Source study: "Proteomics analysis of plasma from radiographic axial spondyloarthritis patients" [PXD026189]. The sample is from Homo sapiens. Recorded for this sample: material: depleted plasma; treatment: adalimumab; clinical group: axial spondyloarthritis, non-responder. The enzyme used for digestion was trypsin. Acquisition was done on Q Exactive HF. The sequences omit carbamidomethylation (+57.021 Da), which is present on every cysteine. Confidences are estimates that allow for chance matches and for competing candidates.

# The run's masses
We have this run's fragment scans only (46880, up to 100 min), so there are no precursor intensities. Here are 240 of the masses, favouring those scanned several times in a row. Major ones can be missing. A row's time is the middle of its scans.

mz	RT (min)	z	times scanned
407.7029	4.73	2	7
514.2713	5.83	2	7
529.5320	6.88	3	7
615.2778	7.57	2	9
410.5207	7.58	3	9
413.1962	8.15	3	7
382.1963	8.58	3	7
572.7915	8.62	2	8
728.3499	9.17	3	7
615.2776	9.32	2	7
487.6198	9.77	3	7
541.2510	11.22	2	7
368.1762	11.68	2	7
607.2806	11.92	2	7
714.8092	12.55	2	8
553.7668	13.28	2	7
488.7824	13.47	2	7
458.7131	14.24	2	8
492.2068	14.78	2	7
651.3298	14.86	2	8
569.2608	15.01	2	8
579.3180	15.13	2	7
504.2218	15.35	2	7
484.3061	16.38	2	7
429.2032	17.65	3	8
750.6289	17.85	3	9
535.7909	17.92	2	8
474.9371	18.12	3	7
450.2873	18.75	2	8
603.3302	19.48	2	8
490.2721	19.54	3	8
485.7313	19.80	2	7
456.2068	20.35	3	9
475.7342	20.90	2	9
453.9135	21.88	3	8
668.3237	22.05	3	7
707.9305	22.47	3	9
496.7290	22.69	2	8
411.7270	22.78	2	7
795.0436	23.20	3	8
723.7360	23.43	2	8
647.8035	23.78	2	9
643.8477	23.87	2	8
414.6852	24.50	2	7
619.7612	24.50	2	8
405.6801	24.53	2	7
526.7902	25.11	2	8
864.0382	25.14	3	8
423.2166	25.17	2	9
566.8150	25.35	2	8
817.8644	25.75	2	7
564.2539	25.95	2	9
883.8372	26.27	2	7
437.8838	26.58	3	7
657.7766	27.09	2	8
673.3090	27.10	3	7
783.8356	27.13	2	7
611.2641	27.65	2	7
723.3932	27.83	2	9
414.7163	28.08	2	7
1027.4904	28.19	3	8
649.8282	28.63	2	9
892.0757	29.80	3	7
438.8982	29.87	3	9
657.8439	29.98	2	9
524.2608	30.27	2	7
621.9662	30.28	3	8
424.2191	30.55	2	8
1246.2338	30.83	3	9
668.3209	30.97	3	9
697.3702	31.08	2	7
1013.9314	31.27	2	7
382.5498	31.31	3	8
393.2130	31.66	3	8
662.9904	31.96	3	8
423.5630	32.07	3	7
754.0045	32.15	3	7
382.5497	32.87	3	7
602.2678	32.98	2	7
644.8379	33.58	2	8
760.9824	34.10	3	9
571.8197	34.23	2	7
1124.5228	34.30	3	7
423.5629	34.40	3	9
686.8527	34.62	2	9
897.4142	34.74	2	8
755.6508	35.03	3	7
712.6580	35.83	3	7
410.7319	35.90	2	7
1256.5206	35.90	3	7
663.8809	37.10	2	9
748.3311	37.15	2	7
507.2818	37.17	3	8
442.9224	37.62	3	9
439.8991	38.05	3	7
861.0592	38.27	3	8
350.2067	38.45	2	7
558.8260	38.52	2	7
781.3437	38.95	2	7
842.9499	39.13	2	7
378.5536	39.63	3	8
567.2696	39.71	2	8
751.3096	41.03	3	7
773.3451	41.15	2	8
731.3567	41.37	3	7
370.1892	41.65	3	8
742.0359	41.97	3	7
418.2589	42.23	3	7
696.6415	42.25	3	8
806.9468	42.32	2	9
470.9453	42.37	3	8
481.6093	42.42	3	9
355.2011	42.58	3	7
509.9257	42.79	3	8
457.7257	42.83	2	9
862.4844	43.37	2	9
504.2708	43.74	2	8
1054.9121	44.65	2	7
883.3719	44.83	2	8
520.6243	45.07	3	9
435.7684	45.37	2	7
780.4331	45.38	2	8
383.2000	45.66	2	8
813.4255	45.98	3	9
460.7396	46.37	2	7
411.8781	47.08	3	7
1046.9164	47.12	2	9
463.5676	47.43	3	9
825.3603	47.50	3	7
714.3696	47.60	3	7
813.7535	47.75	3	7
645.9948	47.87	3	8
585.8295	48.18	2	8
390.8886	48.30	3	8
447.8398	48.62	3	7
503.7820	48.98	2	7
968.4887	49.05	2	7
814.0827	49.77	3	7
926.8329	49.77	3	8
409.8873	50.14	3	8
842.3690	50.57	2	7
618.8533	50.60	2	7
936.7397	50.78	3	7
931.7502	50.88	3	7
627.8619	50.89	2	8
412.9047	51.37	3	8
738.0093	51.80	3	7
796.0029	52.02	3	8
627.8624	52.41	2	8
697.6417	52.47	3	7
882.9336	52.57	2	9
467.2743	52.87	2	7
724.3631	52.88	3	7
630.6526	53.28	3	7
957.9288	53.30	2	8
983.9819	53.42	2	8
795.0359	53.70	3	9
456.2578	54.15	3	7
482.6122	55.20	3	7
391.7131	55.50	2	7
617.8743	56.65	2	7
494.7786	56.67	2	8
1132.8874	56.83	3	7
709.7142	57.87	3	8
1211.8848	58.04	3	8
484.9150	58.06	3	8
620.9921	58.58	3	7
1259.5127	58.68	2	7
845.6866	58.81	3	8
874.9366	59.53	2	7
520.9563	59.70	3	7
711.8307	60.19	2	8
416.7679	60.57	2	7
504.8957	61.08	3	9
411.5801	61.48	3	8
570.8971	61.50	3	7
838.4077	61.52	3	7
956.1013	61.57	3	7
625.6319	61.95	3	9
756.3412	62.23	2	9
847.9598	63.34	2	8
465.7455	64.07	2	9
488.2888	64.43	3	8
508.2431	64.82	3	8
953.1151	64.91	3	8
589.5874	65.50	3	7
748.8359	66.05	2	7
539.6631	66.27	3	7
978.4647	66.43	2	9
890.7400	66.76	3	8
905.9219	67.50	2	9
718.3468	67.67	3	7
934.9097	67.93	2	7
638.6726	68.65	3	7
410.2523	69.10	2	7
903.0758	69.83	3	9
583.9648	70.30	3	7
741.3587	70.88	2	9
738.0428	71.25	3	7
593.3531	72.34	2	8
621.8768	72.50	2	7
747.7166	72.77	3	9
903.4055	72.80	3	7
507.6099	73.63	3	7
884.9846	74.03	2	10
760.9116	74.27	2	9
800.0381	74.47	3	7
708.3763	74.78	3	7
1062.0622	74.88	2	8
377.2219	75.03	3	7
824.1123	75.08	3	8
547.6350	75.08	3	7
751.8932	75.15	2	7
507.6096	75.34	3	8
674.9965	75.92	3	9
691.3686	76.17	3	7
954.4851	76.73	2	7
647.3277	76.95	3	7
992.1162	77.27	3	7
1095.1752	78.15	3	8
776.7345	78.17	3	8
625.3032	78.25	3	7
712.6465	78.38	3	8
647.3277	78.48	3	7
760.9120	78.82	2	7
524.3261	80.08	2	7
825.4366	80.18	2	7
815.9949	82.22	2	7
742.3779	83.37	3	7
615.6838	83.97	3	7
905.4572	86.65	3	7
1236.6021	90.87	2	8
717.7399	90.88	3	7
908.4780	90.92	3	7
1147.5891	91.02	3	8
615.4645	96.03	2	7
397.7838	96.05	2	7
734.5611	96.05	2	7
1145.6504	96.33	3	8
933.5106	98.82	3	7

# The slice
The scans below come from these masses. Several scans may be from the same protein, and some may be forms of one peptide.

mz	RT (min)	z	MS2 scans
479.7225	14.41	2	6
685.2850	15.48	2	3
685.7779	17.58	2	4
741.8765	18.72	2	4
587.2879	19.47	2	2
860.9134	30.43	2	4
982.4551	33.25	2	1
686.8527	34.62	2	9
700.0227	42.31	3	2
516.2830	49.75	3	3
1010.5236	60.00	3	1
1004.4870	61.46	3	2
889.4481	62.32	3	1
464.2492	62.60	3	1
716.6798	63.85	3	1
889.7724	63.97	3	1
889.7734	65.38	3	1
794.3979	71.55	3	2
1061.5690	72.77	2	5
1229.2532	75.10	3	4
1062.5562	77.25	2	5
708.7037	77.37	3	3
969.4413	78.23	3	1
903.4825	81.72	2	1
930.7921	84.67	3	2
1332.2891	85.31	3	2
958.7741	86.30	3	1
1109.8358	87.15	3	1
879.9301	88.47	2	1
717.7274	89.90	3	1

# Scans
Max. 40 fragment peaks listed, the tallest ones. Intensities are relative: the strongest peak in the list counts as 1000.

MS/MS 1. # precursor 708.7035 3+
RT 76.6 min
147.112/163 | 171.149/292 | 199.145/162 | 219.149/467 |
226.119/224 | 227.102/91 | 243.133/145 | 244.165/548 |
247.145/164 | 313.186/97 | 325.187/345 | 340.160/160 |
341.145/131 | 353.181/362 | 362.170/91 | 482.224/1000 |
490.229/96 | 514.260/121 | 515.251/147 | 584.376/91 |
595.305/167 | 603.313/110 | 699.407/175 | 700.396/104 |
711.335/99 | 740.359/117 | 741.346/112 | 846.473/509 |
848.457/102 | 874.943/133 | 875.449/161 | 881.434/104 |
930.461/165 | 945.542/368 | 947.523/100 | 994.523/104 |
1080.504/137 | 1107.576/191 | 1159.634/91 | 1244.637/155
Annotated peaks:
- 147.112: y1 +K
- 244.165: y2 +P
- 584.376: y5 +VQI
- 699.407: y6 +D
- 846.473: y7 +F
- 945.542: y8 +V
- 1159.634: y10 +N(+0.98)V
- 199.145: b2 +VV
- 313.186: b3 +N
- 514.260: b5 +NS
- 740.359: b7 +PQ(+0.98)
- 1080.504: b10 +PQN(+0.98)
- 171.149: a2
- 341.145: internal PQN(+0.98)
- 362.170: internal VFD
- 490.229: internal FDVQ
Call: VVNNSPQ(+0.98)PQN(+0.98)VVFDVQIPK
Estimated confidence: 50%
Other possibilities: VVNN(+0.98)SPQPQN(+0.98)VVFDVQIPK (confidence 30%)
Same sequence; the site is what is uncertain.

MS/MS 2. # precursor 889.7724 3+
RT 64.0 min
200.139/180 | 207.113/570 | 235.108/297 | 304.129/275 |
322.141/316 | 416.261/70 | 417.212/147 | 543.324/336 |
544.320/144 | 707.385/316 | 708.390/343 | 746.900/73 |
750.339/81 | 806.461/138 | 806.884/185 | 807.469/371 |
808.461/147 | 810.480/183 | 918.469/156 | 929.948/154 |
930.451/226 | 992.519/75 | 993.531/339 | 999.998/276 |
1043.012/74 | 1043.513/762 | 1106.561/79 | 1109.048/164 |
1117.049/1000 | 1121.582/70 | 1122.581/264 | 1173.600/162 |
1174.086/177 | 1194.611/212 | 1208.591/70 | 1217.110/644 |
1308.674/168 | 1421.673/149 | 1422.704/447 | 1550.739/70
Annotated peaks:
- 807.469: y6
- 746.900: y12(2+)
- 918.469: y15(2+) +NTQ
- 999.998: y16(2+) +Y
- 1043.513: y17(2+) +S
- 1117.049: y18(2+) +F
- 1173.600: y19(2+) +L
- 1217.110: y20(2+) +S
- 235.108: b2 +AY
- 322.141: b3 +S
- 1208.591: y20-NH3(2+)
- 304.129: b3-H2O
- 417.212: b4-H2O
- 207.113: a2
Call: AYSLFSYNTQGRDN(+0.98)ELLVYKER
Estimated confidence: 60%
Other possibilities: AYSLFSYNTQ(+0.98)GRDNELLVYKER (confidence 10%); AYSLFSYN(+0.98)TQGRDNELLVYKER (confidence 5%)
Same sequence; the site is what is uncertain.

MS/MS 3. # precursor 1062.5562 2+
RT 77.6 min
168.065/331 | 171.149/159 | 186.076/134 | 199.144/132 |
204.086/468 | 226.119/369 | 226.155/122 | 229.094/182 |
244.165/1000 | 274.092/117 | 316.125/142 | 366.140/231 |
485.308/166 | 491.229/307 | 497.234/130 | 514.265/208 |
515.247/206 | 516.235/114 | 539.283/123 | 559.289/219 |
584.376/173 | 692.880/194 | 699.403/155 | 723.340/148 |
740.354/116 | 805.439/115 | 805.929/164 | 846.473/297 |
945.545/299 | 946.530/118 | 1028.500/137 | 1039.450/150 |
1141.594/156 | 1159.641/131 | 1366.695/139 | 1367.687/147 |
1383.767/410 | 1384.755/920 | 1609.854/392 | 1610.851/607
Annotated peaks:
- 244.165: y2 +PK
- 485.308: y4 +QI
- 584.376: y5 +V
- 699.403: y6 +D
- 846.473: y7 +F
- 945.545: y8 +V
- 1159.641: y10 +N(+0.98)V
- 1384.755: y12 +PQ
- 692.880: y12(2+)
- 1609.854: y14 +PQ
- 805.439: y14(2+)
- 199.144: b2 +VV
- 515.247: b5 +N(+0.98)NS
- 740.354: b7 +PQ
- 226.155: y2-H2O
- 497.234: b5-H2O
- 723.340: b7-NH3
- 171.149: a2
- 226.119: internal PQ
- 539.283: internal PQN(+0.98)VV
- 1610.851: y14 13C
Call: VVN(+0.98)NSPQPQN(+0.98)VVFDVQIPK
Estimated confidence: 45%
Other possibilities: VVNN(+0.98)SPQPQN(+0.98)VVFDVQIPK (confidence 30%); VVNNSPQ(+0.98)PQN(+0.98)VVFDVQIPK (confidence 15%)
Same sequence; the site is what is uncertain.

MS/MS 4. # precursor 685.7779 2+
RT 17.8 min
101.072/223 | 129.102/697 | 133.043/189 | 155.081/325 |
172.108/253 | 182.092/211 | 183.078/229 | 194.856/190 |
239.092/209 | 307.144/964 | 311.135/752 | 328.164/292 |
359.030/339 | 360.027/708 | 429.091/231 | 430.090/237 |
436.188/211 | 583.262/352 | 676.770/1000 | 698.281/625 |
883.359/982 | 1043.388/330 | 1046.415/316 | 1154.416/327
Annotated peaks:
- 307.144: y2 +CK
- 436.188: y3 +Q(+0.98)
- 583.262: y4 +F
- 698.281: y5 +D
- 883.359: y7 +GQ
- 1043.388: y8 +C
- 328.164: b3 +QAQ
- 129.102: y1-H2O
- 1154.416: y9-NH3
- 182.092: b2-H2O
- 183.078: b2-NH3
- 311.135: b3-NH3
- 1046.415: b9-H2O
- 101.072: a1
- 172.108: a2
- 676.770: precursor-H2O(2+)
- 133.043: immonium C(cam)
Call: QAQCGQDFQ(+0.98)CK
Estimated confidence: 99%

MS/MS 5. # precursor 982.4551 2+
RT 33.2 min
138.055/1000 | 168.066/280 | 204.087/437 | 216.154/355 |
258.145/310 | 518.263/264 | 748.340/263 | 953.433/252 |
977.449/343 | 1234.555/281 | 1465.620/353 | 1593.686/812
Annotated peaks:
- 518.263: y6
- 748.340: y8 +TE
- 977.449: y10 +TQ
- 1234.555: y12 +EQ
- 1465.620: y14 +AC
- 1593.686: y16 +GA
- 258.145: b3 +LGS
Call: LGSLGAACEQTQTEGAKADG
Estimated confidence: 90%

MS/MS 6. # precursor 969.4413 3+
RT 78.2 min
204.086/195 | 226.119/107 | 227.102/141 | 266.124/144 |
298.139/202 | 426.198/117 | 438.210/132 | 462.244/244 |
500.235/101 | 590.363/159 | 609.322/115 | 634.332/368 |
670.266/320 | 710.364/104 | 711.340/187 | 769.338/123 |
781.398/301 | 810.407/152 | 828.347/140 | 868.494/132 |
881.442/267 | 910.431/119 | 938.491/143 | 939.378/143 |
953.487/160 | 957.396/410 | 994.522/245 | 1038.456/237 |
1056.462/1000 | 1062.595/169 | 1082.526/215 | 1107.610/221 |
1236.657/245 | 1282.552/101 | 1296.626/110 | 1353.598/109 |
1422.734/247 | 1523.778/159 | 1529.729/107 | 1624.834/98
Annotated peaks:
- 438.210: y4
- 634.332: y6 +PV
- 781.398: y7 +F
- 953.487: y9 +AT
- 1082.526: y10 +E
- 1296.626: y12 +DV
- 828.347: b7
- 957.396: b8 +E
- 1056.462: b9 +V
- 1282.552: b11 +PE
- 1353.598: b12 +A
- 939.378: b8-H2O
- 1038.456: b9-H2O
- 226.119: internal QP
- 227.102: internal PE
- 266.124: internal HQ
- 298.139: internal PEA
- 426.198: internal PEAQ
- 462.244: internal PVHQ
- 670.266: internal PEAQED
Call: EGDHEFLEVPEAQEDVEATFPVHQPG
Estimated confidence: 90%

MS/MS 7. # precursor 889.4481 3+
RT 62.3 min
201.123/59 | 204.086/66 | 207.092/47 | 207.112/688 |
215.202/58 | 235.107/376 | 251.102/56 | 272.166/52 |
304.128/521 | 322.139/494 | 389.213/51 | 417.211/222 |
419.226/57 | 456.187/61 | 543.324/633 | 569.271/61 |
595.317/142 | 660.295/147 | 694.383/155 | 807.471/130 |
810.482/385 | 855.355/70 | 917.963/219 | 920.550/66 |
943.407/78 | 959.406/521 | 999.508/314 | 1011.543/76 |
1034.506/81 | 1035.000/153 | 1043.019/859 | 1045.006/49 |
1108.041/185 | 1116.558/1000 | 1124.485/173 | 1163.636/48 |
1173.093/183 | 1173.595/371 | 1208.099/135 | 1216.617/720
Annotated peaks:
- 595.317: y4
- 694.383: y5 +V
- 807.471: y6 +L
- 920.550: y7 +L
- 1163.636: y9 +NE
- 917.963: y15(2+)
- 999.508: y16(2+) +Y
- 1043.019: y17(2+) +S
- 1116.558: y18(2+) +F
- 1173.093: y19(2+) +L
- 1216.617: y20(2+) +S
- 235.107: b2 +AY
- 322.139: b3 +S
- 1034.506: y17-NH3(2+)
- 1108.041: y18-NH3(2+)
- 1208.099: y20-NH3(2+)
- 304.128: b3-H2O
- 417.211: b4-H2O
- 207.112: a2
- 201.123: internal SL
- 251.102: internal YS
- 1035.000: y17-NH3(2+) 13C
- 1173.595: y19(2+) 13C
Call: AYSLFSYNTQGRDNELLVYKER
Estimated confidence: 99%

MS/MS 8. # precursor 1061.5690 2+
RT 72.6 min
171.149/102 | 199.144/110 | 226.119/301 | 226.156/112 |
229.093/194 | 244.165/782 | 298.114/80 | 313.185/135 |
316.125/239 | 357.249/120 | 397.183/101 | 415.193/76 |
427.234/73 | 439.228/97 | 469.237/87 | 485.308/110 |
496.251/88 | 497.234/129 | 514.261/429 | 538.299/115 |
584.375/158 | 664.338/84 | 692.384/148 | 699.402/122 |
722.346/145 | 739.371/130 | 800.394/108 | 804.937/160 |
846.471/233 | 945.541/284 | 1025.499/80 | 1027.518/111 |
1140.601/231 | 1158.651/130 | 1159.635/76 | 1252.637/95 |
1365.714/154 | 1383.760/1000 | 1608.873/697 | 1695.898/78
Annotated peaks:
- 244.165: y2 +PK
- 357.249: y3 +I
- 485.308: y4 +Q
- 584.375: y5 +V
- 699.402: y6 +D
- 846.471: y7 +F
- 945.541: y8 +V
- 1158.651: y10 +NV
- 1383.760: y12 +PQ
- 692.384: y12(2+)
- 1608.873: y14 +PQ
- 804.937: y14(2+)
- 1695.898: y15 +S
- 199.144: b2 +VV
- 313.185: b3 +N
- 427.234: b4 +N
- 514.261: b5 +S
- 739.371: b7 +PQ
- 226.156: y2-H2O
- 496.251: b5-H2O
- 497.234: b5-NH3
- 722.346: b7-NH3
- 171.149: a2
- 226.119: internal PQ
- 229.093: internal NN
- 298.114: internal NNS-H2O
- 316.125: internal NNS
- 415.193: internal VNNS
- 439.228: internal PQNV
- 538.299: internal PQNVV
- 664.338: internal PQPQNV
Call: VVNNSPQPQNVVFDVQIPK
Estimated confidence: 99%

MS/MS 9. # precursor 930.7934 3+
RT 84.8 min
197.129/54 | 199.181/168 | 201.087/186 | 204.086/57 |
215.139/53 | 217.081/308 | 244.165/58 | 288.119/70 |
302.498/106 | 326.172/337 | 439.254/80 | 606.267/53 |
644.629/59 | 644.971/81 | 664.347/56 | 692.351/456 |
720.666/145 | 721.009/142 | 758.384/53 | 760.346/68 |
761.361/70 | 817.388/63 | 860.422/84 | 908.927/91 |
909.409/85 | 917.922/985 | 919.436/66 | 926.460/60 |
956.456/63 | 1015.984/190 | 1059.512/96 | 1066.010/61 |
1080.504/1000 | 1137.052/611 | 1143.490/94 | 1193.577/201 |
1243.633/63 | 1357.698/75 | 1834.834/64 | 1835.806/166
Annotated peaks:
- 692.351: b5
- 926.460: b7 +PH
- 760.346: b12(2+)
- 1834.834: b15 +LSD
- 917.922: b15(2+)
- 1015.984: b17(2+) +PV
- 1080.504: b18(2+) +E
- 1137.052: b19(2+) +L
- 1193.577: b20(2+) +L
- 217.081: y2-H2O
- 288.119: y3-H2O
- 908.927: b15-H2O(2+)
- 909.409: b15-NH3(2+)
- 197.129: internal VP
- 201.087: internal AE
- 326.172: internal PVE
- 439.254: internal PVEL
Call: YRSWVPHTFESELSDPVELLVAES
Estimated confidence: 90%

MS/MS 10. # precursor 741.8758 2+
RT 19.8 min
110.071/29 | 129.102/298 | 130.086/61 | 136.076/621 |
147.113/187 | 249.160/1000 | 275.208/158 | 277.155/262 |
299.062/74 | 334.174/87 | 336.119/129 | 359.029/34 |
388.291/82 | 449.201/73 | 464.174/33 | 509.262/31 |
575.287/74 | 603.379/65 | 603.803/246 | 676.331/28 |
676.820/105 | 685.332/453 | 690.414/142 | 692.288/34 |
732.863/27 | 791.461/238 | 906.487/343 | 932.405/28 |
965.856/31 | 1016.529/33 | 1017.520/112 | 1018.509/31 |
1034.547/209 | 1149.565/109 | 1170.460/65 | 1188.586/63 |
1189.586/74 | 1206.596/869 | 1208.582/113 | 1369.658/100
Annotated peaks:
- 147.113: y1 +K
- 275.208: y2 +K
- 388.291: y3 +L
- 603.379: y5 +SQ
- 690.414: y6 +S
- 791.461: y7 +T
- 906.487: y8 +D
- 1034.547: y9 +Q
- 1149.565: y10 +N(+0.98)
- 575.287: y10(2+)
- 1206.596: y11 +G
- 603.803: y11(2+)
- 1369.658: y12 +Y
- 685.332: y12(2+)
- 277.155: b2 +IY
- 334.174: b3 +G
- 449.201: b4 +N(+0.98)
- 692.288: b6 +QD
- 129.102: y1-H2O
- 130.086: y1-NH3
- 1016.529: y9-H2O
- 1017.520: y9-NH3
- 509.262: y9-NH3(2+)
- 1188.586: y11-H2O
- 676.331: y12-H2O(2+)
- 676.820: y12-NH3(2+)
- 249.160: a2
- 732.863: precursor-H2O(2+)
- 336.119: internal YGN(+0.98)
- 464.174: internal YGN(+0.98)Q
- 136.076: immonium Y
- 1189.586: y11-H2O 13C
Call: IYGN(+0.98)QDTSSQLKK
Estimated confidence: 99%

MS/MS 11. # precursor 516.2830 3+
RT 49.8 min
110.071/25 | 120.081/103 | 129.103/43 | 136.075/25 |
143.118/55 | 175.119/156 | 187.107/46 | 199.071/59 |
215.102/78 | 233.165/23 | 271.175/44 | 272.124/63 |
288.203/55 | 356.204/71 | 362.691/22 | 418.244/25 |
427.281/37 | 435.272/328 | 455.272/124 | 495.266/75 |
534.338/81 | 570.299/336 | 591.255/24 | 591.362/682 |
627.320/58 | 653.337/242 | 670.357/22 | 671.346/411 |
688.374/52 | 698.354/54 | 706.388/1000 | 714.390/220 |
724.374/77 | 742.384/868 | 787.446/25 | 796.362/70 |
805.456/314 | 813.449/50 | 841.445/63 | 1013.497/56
Annotated peaks:
- 175.119: y1 +R
- 288.203: y2 +I
- 435.272: y3 +F
- 534.338: y4 +V
- 591.362: y5 +G
- 706.388: y6 +D
- 805.456: y7 +V
- 356.204: b3 +RQA
- 455.272: b4 +V
- 570.299: b5 +D
- 671.346: b6 +T
- 742.384: b7 +A
- 841.445: b8 +V
- 1013.497: b10 +DG
- 271.175: y2-NH3
- 418.244: y3-NH3
- 688.374: y6-H2O
- 787.446: y7-H2O
- 653.337: b6-H2O
- 724.374: b7-H2O
- 362.691: b7-H2O(2+)
- 714.390: a7
- 187.107: internal VD-CO
- 215.102: internal VD
- 272.124: internal VDG
- 120.081: immonium F
Call: RQAVDTAVDGVFIR
Estimated confidence: 99%

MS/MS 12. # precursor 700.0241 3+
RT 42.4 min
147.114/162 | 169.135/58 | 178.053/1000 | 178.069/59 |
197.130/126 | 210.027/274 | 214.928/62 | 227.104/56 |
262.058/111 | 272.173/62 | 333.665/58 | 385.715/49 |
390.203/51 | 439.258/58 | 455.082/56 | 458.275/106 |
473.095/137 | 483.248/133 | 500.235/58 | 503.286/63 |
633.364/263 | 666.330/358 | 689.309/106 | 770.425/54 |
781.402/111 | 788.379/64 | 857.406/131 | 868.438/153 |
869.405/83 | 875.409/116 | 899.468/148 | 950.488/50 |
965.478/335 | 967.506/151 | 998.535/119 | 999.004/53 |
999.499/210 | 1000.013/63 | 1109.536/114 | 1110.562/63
Annotated peaks:
- 788.379: y14(2+)
- 999.499: y18(2+)
- 197.130: b2 +VP
- 965.478: b9
- 483.248: b9(2+)
- 169.135: a2
Call: VPLPDEGKEVATRATNDER selected as M+1
Estimated confidence: 35%

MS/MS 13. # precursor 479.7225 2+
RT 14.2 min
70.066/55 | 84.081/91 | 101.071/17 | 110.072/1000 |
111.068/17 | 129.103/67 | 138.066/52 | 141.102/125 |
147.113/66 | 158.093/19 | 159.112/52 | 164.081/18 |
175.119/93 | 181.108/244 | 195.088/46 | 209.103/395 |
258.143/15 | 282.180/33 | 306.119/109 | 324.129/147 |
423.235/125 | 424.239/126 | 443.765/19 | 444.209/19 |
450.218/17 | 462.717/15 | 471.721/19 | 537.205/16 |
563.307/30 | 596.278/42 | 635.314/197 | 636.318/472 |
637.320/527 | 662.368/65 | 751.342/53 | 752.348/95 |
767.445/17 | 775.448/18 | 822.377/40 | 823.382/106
Annotated peaks:
- 175.119: y1 +R
- 423.235: y3 +FT
- 635.314: y5 +PD
- 209.103: b2 +HA
- 324.129: b3 +D
- 158.093: y1-NH3
- 306.119: b3-H2O
- 181.108: a2
- 70.066: immonium P
- 110.072: immonium H
Call: HADPDFTR
Estimated confidence: 95%

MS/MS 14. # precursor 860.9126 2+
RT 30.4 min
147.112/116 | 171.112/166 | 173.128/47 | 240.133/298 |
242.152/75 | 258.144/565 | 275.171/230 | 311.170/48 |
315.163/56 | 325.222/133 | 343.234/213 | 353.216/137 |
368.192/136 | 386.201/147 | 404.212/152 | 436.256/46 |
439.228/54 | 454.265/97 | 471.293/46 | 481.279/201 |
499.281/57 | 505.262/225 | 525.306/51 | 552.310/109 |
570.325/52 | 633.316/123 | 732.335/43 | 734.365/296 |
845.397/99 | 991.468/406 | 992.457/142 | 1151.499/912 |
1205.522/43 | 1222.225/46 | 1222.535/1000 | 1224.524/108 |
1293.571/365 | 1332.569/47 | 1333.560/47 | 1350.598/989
Relative to scan 5, this peptide measures about 243.09 Da lighter. Recurring here: scan 5's b3. Moved by the same mass: that scan's y6 to 275.171 (y3 here), y8 to 505.262 (y5 here), y10 to 734.365 (y7 here), y12 to 991.468 (y9 here), y14 to 1222.535 (y11 here).
Annotated peaks:
- 147.112: y1 +K
- 275.171: y3 +GA
- 404.212: y4 +E
- 505.262: y5 +T
- 633.316: y6 +Q
- 734.365: y7 +T
- 991.468: y9 +EQ
- 1151.499: y10 +C
- 1222.535: y11 +A
- 1293.571: y12 +A
- 1350.598: y13 +G
- 732.335: y14(2+) +L
- 171.112: b2 +LG
- 258.144: b3 +S
- 499.281: b6 +LGA
- 570.325: b7 +A
- 386.201: y4-H2O
- 845.397: y8-NH3
- 1205.522: y11-NH3
- 1332.569: y13-H2O
- 1333.560: y13-NH3
- 240.133: b3-H2O
- 353.216: b4-H2O
- 481.279: b6-H2O
- 552.310: b7-H2O
- 471.293: a6
- 242.152: internal LGA
- 315.163: internal GSLG
Call: LGSLGAACEQTQTEGAK
Estimated confidence: 99%

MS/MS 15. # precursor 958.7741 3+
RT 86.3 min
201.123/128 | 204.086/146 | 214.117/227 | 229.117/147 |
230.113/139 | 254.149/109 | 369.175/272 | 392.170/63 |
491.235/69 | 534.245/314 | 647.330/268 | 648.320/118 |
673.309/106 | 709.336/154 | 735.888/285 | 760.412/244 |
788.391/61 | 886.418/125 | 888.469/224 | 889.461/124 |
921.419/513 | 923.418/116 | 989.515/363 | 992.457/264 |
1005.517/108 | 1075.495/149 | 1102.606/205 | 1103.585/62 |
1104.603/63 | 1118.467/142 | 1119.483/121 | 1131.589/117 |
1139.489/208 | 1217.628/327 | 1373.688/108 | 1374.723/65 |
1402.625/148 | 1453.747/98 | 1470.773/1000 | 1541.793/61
Annotated peaks:
- 392.170: y3 +CGR
- 491.235: y4 +V
- 709.336: y6 +AF
- 921.419: y8 +PD
- 992.457: y9 +A
- 1139.489: y10 +M(+15.99)
- 229.117: b2 +DI
- 1075.495: y10-CH4SO
- 201.123: a2
Call: DIFPNTVFADSNIDSVM(+15.99)APDAFVCGR
Estimated confidence: 90%

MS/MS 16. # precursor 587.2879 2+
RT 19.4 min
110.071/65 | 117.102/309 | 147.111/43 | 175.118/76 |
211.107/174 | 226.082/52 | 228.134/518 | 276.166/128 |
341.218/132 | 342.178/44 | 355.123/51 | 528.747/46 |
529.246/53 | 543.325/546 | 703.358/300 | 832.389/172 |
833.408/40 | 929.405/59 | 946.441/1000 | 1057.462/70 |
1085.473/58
Annotated peaks:
- 175.118: y1 +R
- 276.166: y2 +T
- 543.325: y5 +PGI
- 703.358: y6 +C
- 832.389: y7 +E
- 946.441: y8 +N
- 228.134: b2 +VQ
- 342.178: b3 +N
- 929.405: y8-NH3
- 1057.462: y9-NH3
- 528.747: y9-H2O(2+)
- 529.246: y9-NH3(2+)
- 211.107: b2-NH3
Call: VQNECPGITR
Estimated confidence: 99%

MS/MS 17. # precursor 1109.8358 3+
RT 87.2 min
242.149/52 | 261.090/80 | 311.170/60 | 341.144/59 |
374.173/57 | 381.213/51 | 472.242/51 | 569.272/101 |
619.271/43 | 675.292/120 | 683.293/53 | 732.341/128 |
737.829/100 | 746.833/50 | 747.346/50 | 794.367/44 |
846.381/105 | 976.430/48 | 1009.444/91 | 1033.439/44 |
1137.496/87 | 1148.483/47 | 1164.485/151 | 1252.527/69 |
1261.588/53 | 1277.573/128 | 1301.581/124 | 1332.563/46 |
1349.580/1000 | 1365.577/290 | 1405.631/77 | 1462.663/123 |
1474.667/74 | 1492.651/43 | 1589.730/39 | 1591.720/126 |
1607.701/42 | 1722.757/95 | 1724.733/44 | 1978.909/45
Annotated peaks:
- 381.213: y3 +YAK
- 569.272: y5 +GM
- 732.341: y6 +Y
- 846.381: y7 +N
- 1009.444: y8 +Y
- 1137.496: y9 +Q
- 1252.527: y10 +D
- 1349.580: y11 +P
- 675.292: y11(2+)
- 1462.663: y12 +L
- 1591.720: y13 +E
- 1722.757: y14 +M
- 472.242: b4
- 619.271: b5 +M(+15.99)
- 976.430: b8 +LDE
- 1033.439: b9 +G
- 1164.485: b10 +M
- 1277.573: b11 +L
- 1405.631: b12 +Q
- 1492.651: b13 +S
- 746.833: b13(2+)
- 1978.909: b17
- 1332.563: y11-NH3
- 341.144: b3-H2O
- 1474.667: b13-H2O
- 737.829: b13-H2O(2+)
- 794.367: b14-H2O(2+)
- 242.149: internal LQ
- 261.090: internal ME
- 374.173: internal LME
Call: KDDIM(+15.99)LDEGMLQSLMELPDQYNYGMYAK
Estimated confidence: 99%

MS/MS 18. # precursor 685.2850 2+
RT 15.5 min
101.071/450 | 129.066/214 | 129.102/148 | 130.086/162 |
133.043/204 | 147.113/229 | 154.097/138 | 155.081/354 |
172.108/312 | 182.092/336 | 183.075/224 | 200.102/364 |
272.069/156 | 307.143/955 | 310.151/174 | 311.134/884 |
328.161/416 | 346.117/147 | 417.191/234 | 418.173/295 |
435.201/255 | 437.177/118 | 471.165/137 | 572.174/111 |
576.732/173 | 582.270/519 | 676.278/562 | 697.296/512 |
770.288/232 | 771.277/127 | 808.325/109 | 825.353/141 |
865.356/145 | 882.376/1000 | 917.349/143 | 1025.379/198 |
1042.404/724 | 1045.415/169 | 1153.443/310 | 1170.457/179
Against scan 4, the neutral mass is about 0.99 Da lighter. Shared peaks include scan 4's b3 and y2. Shifted by that mass: that scan's y3 to 435.201, y4 to 582.270, y5 to 697.296, y7 to 882.376, y8 to 1042.404.
Annotated peaks:
- 147.113: y1 +K
- 307.143: y2 +C
- 435.201: y3 +Q
- 582.270: y4 +F
- 697.296: y5 +D
- 825.353: y6 +Q
- 882.376: y7 +G
- 1042.404: y8 +C
- 1170.457: y9 +Q
- 200.102: b2 +QA
- 328.161: b3 +Q
- 129.102: y1-H2O
- 130.086: y1-NH3
- 417.191: y3-H2O
- 418.173: y3-NH3
- 808.325: y6-NH3
- 865.356: y7-NH3
- 1025.379: y8-NH3
- 1153.443: y9-NH3
- 576.732: y9-H2O(2+)
- 182.092: b2-H2O
- 183.075: b2-NH3
- 310.151: b3-H2O
- 311.134: b3-NH3
- 471.165: b4-NH3
- 770.288: b7-H2O
- 771.277: b7-NH3
- 917.349: b8-H2O
- 1045.415: b9-H2O
- 101.071: a1
- 172.108: a2
- 676.278: precursor-H2O(2+)
- 346.117: internal QCG
- 133.043: immonium C(cam)
Call: QAQCGQDFQCK
Estimated confidence: 99%

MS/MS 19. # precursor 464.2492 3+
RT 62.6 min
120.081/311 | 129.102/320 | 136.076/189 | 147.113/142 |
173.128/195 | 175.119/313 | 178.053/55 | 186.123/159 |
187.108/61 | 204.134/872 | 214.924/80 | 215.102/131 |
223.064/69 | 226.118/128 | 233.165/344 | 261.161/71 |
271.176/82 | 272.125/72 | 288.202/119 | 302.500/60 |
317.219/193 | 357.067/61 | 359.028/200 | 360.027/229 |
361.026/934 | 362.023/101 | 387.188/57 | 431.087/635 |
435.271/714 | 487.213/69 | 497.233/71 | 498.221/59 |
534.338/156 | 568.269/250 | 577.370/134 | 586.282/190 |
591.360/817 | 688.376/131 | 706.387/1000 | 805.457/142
Compared with scan 11, this peptide measures about 156.10 Da lighter. Recurring here: that scan's y1, y2, y3, y4, y5, y6 and y7. Moved by the same mass: scan 11's b7 to 586.282 (b6 here).
Annotated peaks:
- 175.119: y1 +R
- 288.202: y2 +I
- 435.271: y3 +F
- 534.338: y4 +V
- 591.360: y5 +G
- 706.387: y6 +D
- 805.457: y7 +V
- 586.282: b6
- 688.376: y6-H2O
- 497.233: b5-H2O
- 498.221: b5-NH3
- 568.269: b6-H2O
- 271.176: a3
- 187.108: internal VD-CO
- 215.102: internal VD
- 233.165: internal FI-CO
- 261.161: internal FI
- 272.125: internal VDG
- 387.188: internal AVDT
- 120.081: immonium F
Call: QAVDTAVDGVFIR
Estimated confidence: 99%

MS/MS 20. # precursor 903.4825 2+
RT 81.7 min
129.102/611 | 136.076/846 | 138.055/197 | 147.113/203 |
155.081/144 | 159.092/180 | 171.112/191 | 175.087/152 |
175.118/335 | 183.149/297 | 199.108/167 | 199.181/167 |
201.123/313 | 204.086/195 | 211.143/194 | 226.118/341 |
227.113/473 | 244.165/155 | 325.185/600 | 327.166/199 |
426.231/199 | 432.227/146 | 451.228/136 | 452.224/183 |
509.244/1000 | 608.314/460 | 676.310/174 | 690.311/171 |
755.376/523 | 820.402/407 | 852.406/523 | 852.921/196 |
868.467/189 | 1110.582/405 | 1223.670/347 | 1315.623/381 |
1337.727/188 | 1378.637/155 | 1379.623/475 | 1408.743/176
Annotated peaks:
- 227.113: y2 +HA
- 452.224: y4 +PQ
- 509.244: y5 +G
- 608.314: y6 +V
- 755.376: y7 +F
- 868.467: y8 +I
- 1110.582: y10 +EL
- 1223.670: y11 +L
- 1337.727: y12 +N
- 1408.743: y13 +A
- 199.108: b2 +TP
- 327.166: b4 +GA
- 451.228: b6-H2O
- 171.112: a2
- 226.118: internal PGA
Call: TPGAAANLELIFVGPQHA
Estimated confidence: 99%

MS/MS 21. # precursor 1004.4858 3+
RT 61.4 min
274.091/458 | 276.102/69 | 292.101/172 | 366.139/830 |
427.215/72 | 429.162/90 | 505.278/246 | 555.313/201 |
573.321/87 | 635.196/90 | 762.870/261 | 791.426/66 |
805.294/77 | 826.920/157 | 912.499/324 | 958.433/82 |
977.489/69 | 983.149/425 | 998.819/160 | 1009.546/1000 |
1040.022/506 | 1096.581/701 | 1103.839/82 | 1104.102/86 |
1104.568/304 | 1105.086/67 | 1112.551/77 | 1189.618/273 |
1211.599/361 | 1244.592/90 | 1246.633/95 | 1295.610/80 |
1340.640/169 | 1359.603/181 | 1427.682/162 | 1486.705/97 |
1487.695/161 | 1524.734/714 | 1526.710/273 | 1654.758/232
Annotated peaks:
- 573.321: y5
- 912.499: y8 +PLE
- 1009.546: y9 +P
- 505.278: y9(2+)
- 1096.581: y10 +S
- 1211.599: y11 +D
- 1340.640: y12 +E
- 1427.682: y13 +S
- 1524.734: y14 +P
- 762.870: y14(2+)
- 826.920: y15(2+) +K
- 1040.022: y19(2+)
- 1246.633: y23(2+)
- 276.102: b3 +GM(+15.99)A
- 635.196: b6 +DQ(+0.98)D
- 805.294: b8 +GL
- 1244.592: b12
- 1359.603: b13 +D
- 1487.695: b14 +K
- 958.433: b18(2+)
- 1295.610: b13-CH4SO
- 1654.758: b16-NH3
- 983.149: precursor-CH4SO(3+)
- 998.819: precursor-NH3(3+)
- 427.215: internal PTID
- 429.162: internal PSED
- 555.313: internal PTIDK
Call: GM(+15.99)ADQ(+0.98)DGLKPTIDKPSEDSPPLEMLGPR
Estimated confidence: 95%

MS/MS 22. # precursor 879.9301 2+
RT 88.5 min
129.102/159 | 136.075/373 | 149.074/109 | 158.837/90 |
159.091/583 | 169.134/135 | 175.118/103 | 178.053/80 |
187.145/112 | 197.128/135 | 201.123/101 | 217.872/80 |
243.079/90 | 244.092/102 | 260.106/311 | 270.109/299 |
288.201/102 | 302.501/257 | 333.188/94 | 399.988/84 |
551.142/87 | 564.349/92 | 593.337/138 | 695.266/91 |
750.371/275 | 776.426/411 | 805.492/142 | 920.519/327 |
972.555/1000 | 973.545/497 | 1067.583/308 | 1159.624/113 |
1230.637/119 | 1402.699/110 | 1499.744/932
Annotated peaks:
- 175.118: y1 +R
- 333.188: y3 +GT
- 593.337: y5 +LF
- 805.492: y7 +LV
- 920.519: y8 +D
- 1067.583: y9 +F
- 1230.637: y10 +Y
- 1402.699: y12 +GD
- 1499.744: y13 +P
- 750.371: y13(2+)
- 260.106: b2 +MQ
- 243.079: b2-NH3
- 270.109: internal PGD
- 695.266: internal PGDYFD
- 136.075: immonium Y
Call: MQPGDYFDLVLFGTR
Estimated confidence: 99%

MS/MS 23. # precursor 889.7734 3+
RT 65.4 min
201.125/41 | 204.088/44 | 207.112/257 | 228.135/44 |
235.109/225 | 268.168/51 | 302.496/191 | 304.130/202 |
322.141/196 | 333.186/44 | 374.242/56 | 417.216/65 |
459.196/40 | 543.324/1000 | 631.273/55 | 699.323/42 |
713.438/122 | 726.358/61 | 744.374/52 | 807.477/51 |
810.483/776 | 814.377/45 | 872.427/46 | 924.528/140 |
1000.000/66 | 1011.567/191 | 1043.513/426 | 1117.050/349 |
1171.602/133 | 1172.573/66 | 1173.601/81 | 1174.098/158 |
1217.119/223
Annotated peaks:
- 807.477: y6
- 1000.000: y16(2+)
- 1043.513: y17(2+) +S
- 1117.050: y18(2+) +F
- 1173.601: y19(2+) +L
- 1217.119: y20(2+) +S
- 235.109: b2 +AY
- 322.141: b3 +S
- 304.130: b3-H2O
- 417.216: b4-H2O
- 814.377: b7-H2O
- 207.112: a2
- 1174.098: y19(2+) 13C
Call: AYSLFSYNTQ(+0.98)GRDNELLVYKER
Estimated confidence: 35%
Other possibilities: AYSLFSYNTQGRDN(+0.98)ELLVYKER (confidence 30%); AYSLFSYN(+0.98)TQGRDNELLVYKER (confidence 15%)
Same sequence; the site is what is uncertain.

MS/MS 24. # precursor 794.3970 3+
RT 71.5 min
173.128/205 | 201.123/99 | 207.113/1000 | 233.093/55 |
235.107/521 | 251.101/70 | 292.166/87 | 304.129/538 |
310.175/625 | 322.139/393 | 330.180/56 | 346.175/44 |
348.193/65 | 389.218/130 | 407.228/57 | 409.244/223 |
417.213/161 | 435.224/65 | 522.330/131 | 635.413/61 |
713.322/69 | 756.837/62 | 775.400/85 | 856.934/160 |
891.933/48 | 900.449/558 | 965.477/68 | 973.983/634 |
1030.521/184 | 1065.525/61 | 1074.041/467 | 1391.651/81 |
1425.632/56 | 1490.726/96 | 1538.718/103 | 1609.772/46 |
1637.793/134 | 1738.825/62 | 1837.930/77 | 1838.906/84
Against scan 7, this peptide measures about 285.15 Da lighter. The peaks in common include scan 7's b2 and b3. Moved by the same mass, divided by the ion's charge: that scan's y6 to 522.330 (y4 here), y15(2+) to 775.400 (y13(2+) here), y16(2+) to 856.934 (y14(2+) here), y17(2+) to 900.449 (y15(2+) here), y18(2+) to 973.983 (y16(2+) here).
Annotated peaks:
- 310.175: y2 +YK
- 409.244: y3 +V
- 522.330: y4 +L
- 635.413: y5 +L
- 775.400: y13(2+)
- 856.934: y14(2+) +Y
- 900.449: y15(2+) +S
- 973.983: y16(2+) +F
- 1030.521: y17(2+) +L
- 1074.041: y18(2+) +S
- 235.107: b2 +AY
- 322.139: b3 +S
- 435.224: b4 +L
- 292.166: y2-H2O
- 891.933: y15-NH3(2+)
- 965.477: y16-NH3(2+)
- 1065.525: y18-NH3(2+)
- 304.129: b3-H2O
- 417.213: b4-H2O
- 207.113: a2
- 407.228: a4
- 173.128: internal SL-CO
- 201.123: internal SL
- 233.093: internal YS-H2O
- 251.101: internal YS
- 330.180: internal SLF-H2O
- 348.193: internal SLF
Call: AYSLFSYNTQGRDNELLVYK
Estimated confidence: 99%

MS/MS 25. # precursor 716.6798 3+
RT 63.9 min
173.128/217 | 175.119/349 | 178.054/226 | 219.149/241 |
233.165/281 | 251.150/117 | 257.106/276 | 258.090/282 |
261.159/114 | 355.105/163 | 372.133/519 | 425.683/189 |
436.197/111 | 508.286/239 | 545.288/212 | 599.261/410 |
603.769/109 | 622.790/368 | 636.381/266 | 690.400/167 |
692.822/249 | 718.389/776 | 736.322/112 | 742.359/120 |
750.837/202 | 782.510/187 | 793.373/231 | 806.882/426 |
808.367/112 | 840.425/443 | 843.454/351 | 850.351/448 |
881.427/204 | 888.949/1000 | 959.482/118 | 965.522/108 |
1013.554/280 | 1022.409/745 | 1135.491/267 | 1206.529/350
Annotated peaks:
- 175.119: y1 +R
- 436.197: y3 +TC
- 599.261: y4 +Y
- 736.322: y5 +H
- 425.683: y7(2+) +GG
- 1022.409: y9 +GD
- 1135.491: y10 +L
- 1206.529: y11 +A
- 603.769: y11(2+)
- 261.159: b2 +IF
- 545.288: b4 +FH
- 843.454: b7 +LNA
- 1013.554: b9 +VA
- 793.373: y15-H2O(2+)
- 233.165: a2
Call: IFFHLNAVALGDGGHYTCR
Estimated confidence: 90%

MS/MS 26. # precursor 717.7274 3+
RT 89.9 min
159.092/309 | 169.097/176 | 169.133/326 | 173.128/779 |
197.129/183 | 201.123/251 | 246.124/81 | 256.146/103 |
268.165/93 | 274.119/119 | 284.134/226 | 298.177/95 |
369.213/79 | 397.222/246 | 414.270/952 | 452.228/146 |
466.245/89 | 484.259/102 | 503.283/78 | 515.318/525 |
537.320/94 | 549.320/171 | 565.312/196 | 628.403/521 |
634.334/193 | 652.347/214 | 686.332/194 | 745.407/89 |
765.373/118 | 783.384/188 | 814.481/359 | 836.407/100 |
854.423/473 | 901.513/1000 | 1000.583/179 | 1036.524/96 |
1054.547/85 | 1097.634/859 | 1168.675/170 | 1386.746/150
Annotated peaks:
- 414.270: y4
- 515.318: y5 +T
- 628.403: y6 +I
- 814.481: y7 +W
- 901.513: y8 +S
- 1000.583: y9 +V
- 1097.634: y10 +P
- 549.320: y10(2+)
- 1168.675: y11 +A
- 1386.746: y13 +SM
- 201.123: b2 +SL
- 298.177: b3 +P
- 369.213: b4 +A
- 652.347: b6 +PW
- 1054.547: b10
- 634.334: b6-H2O
- 1036.524: b10-H2O
- 173.128: a2
- 169.097: internal PA
- 169.133: internal PV-CO
- 197.129: internal PV
- 246.124: internal SW-CO
- 268.165: internal APV
- 274.119: internal SW
- 397.222: internal PWL
- 452.228: internal PAPW
- 484.259: internal PWLS
- 565.312: internal PAPWL
- 686.332: internal PWLSMA
- 159.092: immonium W
Call: SLPAPWLSMAPVSWITPGLK
Estimated confidence: 99%

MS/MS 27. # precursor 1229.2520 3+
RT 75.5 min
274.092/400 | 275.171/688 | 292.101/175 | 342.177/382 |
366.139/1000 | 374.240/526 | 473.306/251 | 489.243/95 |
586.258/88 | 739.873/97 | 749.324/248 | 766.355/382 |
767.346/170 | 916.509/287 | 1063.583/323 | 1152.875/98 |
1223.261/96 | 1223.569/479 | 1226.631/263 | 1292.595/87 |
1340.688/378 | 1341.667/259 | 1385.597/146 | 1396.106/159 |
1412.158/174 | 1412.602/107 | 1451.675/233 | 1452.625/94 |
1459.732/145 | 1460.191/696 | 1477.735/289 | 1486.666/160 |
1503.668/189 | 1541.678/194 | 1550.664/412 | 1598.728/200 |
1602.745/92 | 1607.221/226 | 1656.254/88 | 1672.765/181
Annotated peaks:
- 275.171: y3 +AGK
- 374.240: y4 +V
- 473.306: y5 +V
- 916.509: y10
- 1063.583: y11 +F
- 1226.631: y12 +Y
- 1340.688: y13 +N
- 1477.735: y14 +H
- 1292.595: y24(2+)
- 1460.191: y27(2+) +PHT
- 1598.728: y29(2+) +NY
- 342.177: b3 +NVQ
- 489.243: b4 +F
- 766.355: b6 +NY
- 1503.668: b13
- 1602.745: b14 +V
- 1656.254: b29(2+)
- 1459.732: y14-H2O
- 1451.675: y27-NH3(2+)
- 586.258: b5-NH3
- 749.324: b6-NH3
- 1486.666: b13-NH3
- 1541.678: b27-NH3(2+)
- 1223.261: precursor-NH3(3+)
Call: NVQFNYPHTSVTDVTQNN(+0.98)FHNYFGGSEIVVAGK selected as M+1
Estimated confidence: 65%
Other possibilities: NVQFNYPHTSVTDVTQ(+0.98)NNFHNYFGGSEIVVAGK selected as M+1 (confidence 20%)

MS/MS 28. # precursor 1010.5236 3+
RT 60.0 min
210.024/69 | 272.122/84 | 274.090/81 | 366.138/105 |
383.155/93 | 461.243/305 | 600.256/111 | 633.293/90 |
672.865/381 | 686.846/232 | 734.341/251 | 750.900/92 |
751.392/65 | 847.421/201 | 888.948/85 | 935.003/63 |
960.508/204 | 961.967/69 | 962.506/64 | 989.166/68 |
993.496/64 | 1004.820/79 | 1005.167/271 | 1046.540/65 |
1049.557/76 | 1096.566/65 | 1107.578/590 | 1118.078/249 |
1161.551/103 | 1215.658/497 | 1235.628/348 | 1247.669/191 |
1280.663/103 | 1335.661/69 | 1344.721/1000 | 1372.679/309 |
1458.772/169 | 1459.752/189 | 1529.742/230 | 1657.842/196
Annotated peaks:
- 461.243: y4
- 633.293: y6 +GD
- 734.341: y7 +T
- 847.421: y8 +L
- 960.508: y9 +L
- 1107.578: y10 +F
- 1235.628: y11 +Q
- 1372.679: y12 +H
- 686.846: y12(2+)
- 750.900: y13(2+) +K
- 935.003: y17(2+)
- 1215.658: y22(2+)
- 272.122: b3 +N(+0.98)GV
- 600.256: b6 +AQE
- 1046.540: b10
- 1161.551: b11 +D
- 1529.742: b15
- 1657.842: b16 +K
- 961.967: b18(2+) +HQ
- 1335.661: b25(2+)
- 888.948: b17-H2O(2+)
- 1004.820: precursor-NH3(3+)
Call: N(+0.98)GVAQEPVHLDSPAIKHQFLLTGDTQGR
Estimated confidence: 95%

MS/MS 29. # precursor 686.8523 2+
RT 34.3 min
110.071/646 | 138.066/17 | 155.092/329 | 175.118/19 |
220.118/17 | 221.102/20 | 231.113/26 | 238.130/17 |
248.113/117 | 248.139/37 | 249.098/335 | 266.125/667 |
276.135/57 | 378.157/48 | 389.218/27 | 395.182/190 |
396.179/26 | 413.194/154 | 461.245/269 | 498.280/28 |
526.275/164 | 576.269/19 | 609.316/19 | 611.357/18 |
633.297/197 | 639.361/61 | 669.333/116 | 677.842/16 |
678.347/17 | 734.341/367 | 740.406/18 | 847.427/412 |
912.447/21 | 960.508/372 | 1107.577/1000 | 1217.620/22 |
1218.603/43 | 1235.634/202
Against scan 28, this peptide measures about 1656.86 Da lighter. Shared peaks include that scan's y4, y6, y7, y8, y9, y10 and y11.
Annotated peaks:
- 175.118: y1 +R
- 461.245: y4 +TQG
- 576.269: y5 +D
- 633.297: y6 +G
- 734.341: y7 +T
- 847.427: y8 +L
- 960.508: y9 +L
- 1107.577: y10 +F
- 1235.634: y11 +Q
- 266.125: b2 +HQ
- 413.194: b3 +F
- 526.275: b4 +L
- 639.361: b5 +L
- 740.406: b6 +T
- 912.447: b8 +GD
- 1217.620: y11-H2O
- 1218.603: y11-NH3
- 609.316: y11-H2O(2+)
- 248.113: b2-H2O
- 249.098: b2-NH3
- 395.182: b3-H2O
- 238.130: a2
- 498.280: a4
- 677.842: precursor-H2O(2+)
- 248.139: internal QF-CO
- 276.135: internal QF
- 389.218: internal QFL
- 110.071: immonium H
- 678.347: precursor-H2O(2+) 13C
Call: HQFLLTGDTQGR
Estimated confidence: 99%

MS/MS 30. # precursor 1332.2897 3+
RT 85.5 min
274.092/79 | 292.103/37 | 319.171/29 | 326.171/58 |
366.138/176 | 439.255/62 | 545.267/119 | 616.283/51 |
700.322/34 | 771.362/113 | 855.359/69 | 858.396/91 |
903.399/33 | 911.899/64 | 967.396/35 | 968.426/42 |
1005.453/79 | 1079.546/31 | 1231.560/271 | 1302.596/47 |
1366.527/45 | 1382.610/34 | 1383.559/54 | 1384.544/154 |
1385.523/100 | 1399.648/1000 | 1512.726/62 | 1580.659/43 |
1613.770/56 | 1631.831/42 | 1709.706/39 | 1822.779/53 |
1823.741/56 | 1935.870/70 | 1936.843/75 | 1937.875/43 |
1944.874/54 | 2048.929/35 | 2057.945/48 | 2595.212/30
Annotated peaks:
- 319.171: y3 +SGR
- 545.267: y5 +PE
- 771.362: y7 +PE
- 858.396: y8 +S
- 1005.453: y9 +F
- 1231.560: y11 +PE
- 616.283: y11(2+)
- 1302.596: y12 +A
- 1399.648: y13 +P
- 700.322: y13(2+)
- 1512.726: y14 +L
- 1613.770: y15 +T
- 1944.874: y18 +SDE
- 2057.945: y19 +L
- 1937.875: b18
- 1382.610: y13-NH3
- 326.171: internal PVE
- 439.255: internal PVEL
Call: LHDNQNGW(+3.99)SGDSAPVELILSDETLPAPEFSPEPESGR
Estimated confidence: 30%

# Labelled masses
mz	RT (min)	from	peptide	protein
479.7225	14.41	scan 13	HADPDFTR	ITIH2
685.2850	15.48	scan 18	QAQCGQDFQCK	C8A
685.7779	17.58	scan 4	QAQCGQDFQ(+0.98)CK	C8A
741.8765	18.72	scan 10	IYGN(+0.98)QDTSSQLKK	ITIH2
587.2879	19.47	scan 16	VQNECPGITR	CPN1
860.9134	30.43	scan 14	LGSLGAACEQTQTEGAK	C8A
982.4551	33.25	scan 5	LGSLGAACEQTQTEGAKADG	C8A
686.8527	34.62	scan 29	HQFLLTGDTQGR	A1BG
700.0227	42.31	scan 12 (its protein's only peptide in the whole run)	VPLPDEGKEVATRATNDER selected as M+1 (only a guess)	PTPN21, if the peptide is right (rests on one peptide)
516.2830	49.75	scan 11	RQAVDTAVDGVFIR	ITIH1
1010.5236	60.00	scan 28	N(+0.98)GVAQEPVHLDSPAIKHQFLLTGDTQGR	A1BG
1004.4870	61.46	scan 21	GM(+15.99)ADQ(+0.98)DGLKPTIDKPSEDSPPLEMLGPR	ITIH1
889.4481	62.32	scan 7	AYSLFSYNTQGRDNELLVYKER	APCS
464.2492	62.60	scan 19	QAVDTAVDGVFIR	ITIH1
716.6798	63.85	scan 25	IFFHLNAVALGDGGHYTCR	A1BG
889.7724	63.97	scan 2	AYSLFSYNTQGRDN(+0.98)ELLVYKER (uncertain)	APCS, if the peptide is right
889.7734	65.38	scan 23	AYSLFSYNTQ(+0.98)GRDNELLVYKER (site uncertain)	APCS
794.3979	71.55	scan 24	AYSLFSYNTQGRDNELLVYK	APCS
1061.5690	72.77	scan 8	VVNNSPQPQNVVFDVQIPK	ITIH2
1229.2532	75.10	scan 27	NVQFNYPHTSVTDVTQNN(+0.98)FHNYFGGSEIVVAGK selected as M+1 (uncertain)	ITIH2
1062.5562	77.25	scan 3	VVN(+0.98)NSPQPQN(+0.98)VVFDVQIPK (site uncertain)	ITIH2
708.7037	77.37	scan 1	VVNNSPQ(+0.98)PQN(+0.98)VVFDVQIPK (uncertain)	ITIH2, if the peptide is right
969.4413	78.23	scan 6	EGDHEFLEVPEAQEDVEATFPVHQPG	A1BG
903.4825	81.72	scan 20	TPGAAANLELIFVGPQHA	A1BG
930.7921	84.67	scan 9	YRSWVPHTFESELSDPVELLVAES	A1BG
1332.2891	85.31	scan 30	LHDNQNGW(+3.99)SGDSAPVELILSDETLPAPEFSPEPESGR (only a guess)	A1BG, if the peptide is right
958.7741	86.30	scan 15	DIFPNTVFADSNIDSVM(+15.99)APDAFVCGR	F11
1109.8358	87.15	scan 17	KDDIM(+15.99)LDEGMLQSLMELPDQYNYGMYAK	C8A
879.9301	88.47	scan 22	MQPGDYFDLVLFGTR	ITIH1
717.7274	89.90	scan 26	SLPAPWLSMAPVSWITPGLK	A1BG

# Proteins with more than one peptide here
- Scans 3, 8, 10, 13 and 27: 4 peptides of Inter-alpha-trypsin inhibitor heavy chain H2 (ITIH2, P19823). These scans cover residues 94-112, 476-488, 500-532 and 574-581 of its 946 residues. Scan 1 may belong here too.
- Scans 4, 5, 14, 17 and 18: 4 peptides of Complement component C8 alpha chain (C8A, P07357). These scans cover residues 93-103, 305-332 and 521-540 of its 584 residues.
- Scans 6, 9, 20, 25, 26, 28 and 29: 7 peptides of Alpha-1B-glycoprotein (A1BG, P04217). These scans cover residues 63-90, 115-134, 153-178, 262-280, 448-465 and 472-495 of its 495 residues. Scan 30 may belong here too.
- Scans 7, 23 and 24: 2 peptides of Serum amyloid P-component (APCS, P02743). These scans cover residues 65-86 of its 223 residues. Scan 2 may belong here too.
- Scans 11, 19, 21 and 22: 4 peptides of Inter-alpha-trypsin inhibitor heavy chain H1 (ITIH1, P19827). These scans cover residues 41-54, 322-336 and 613-640 of its 911 residues.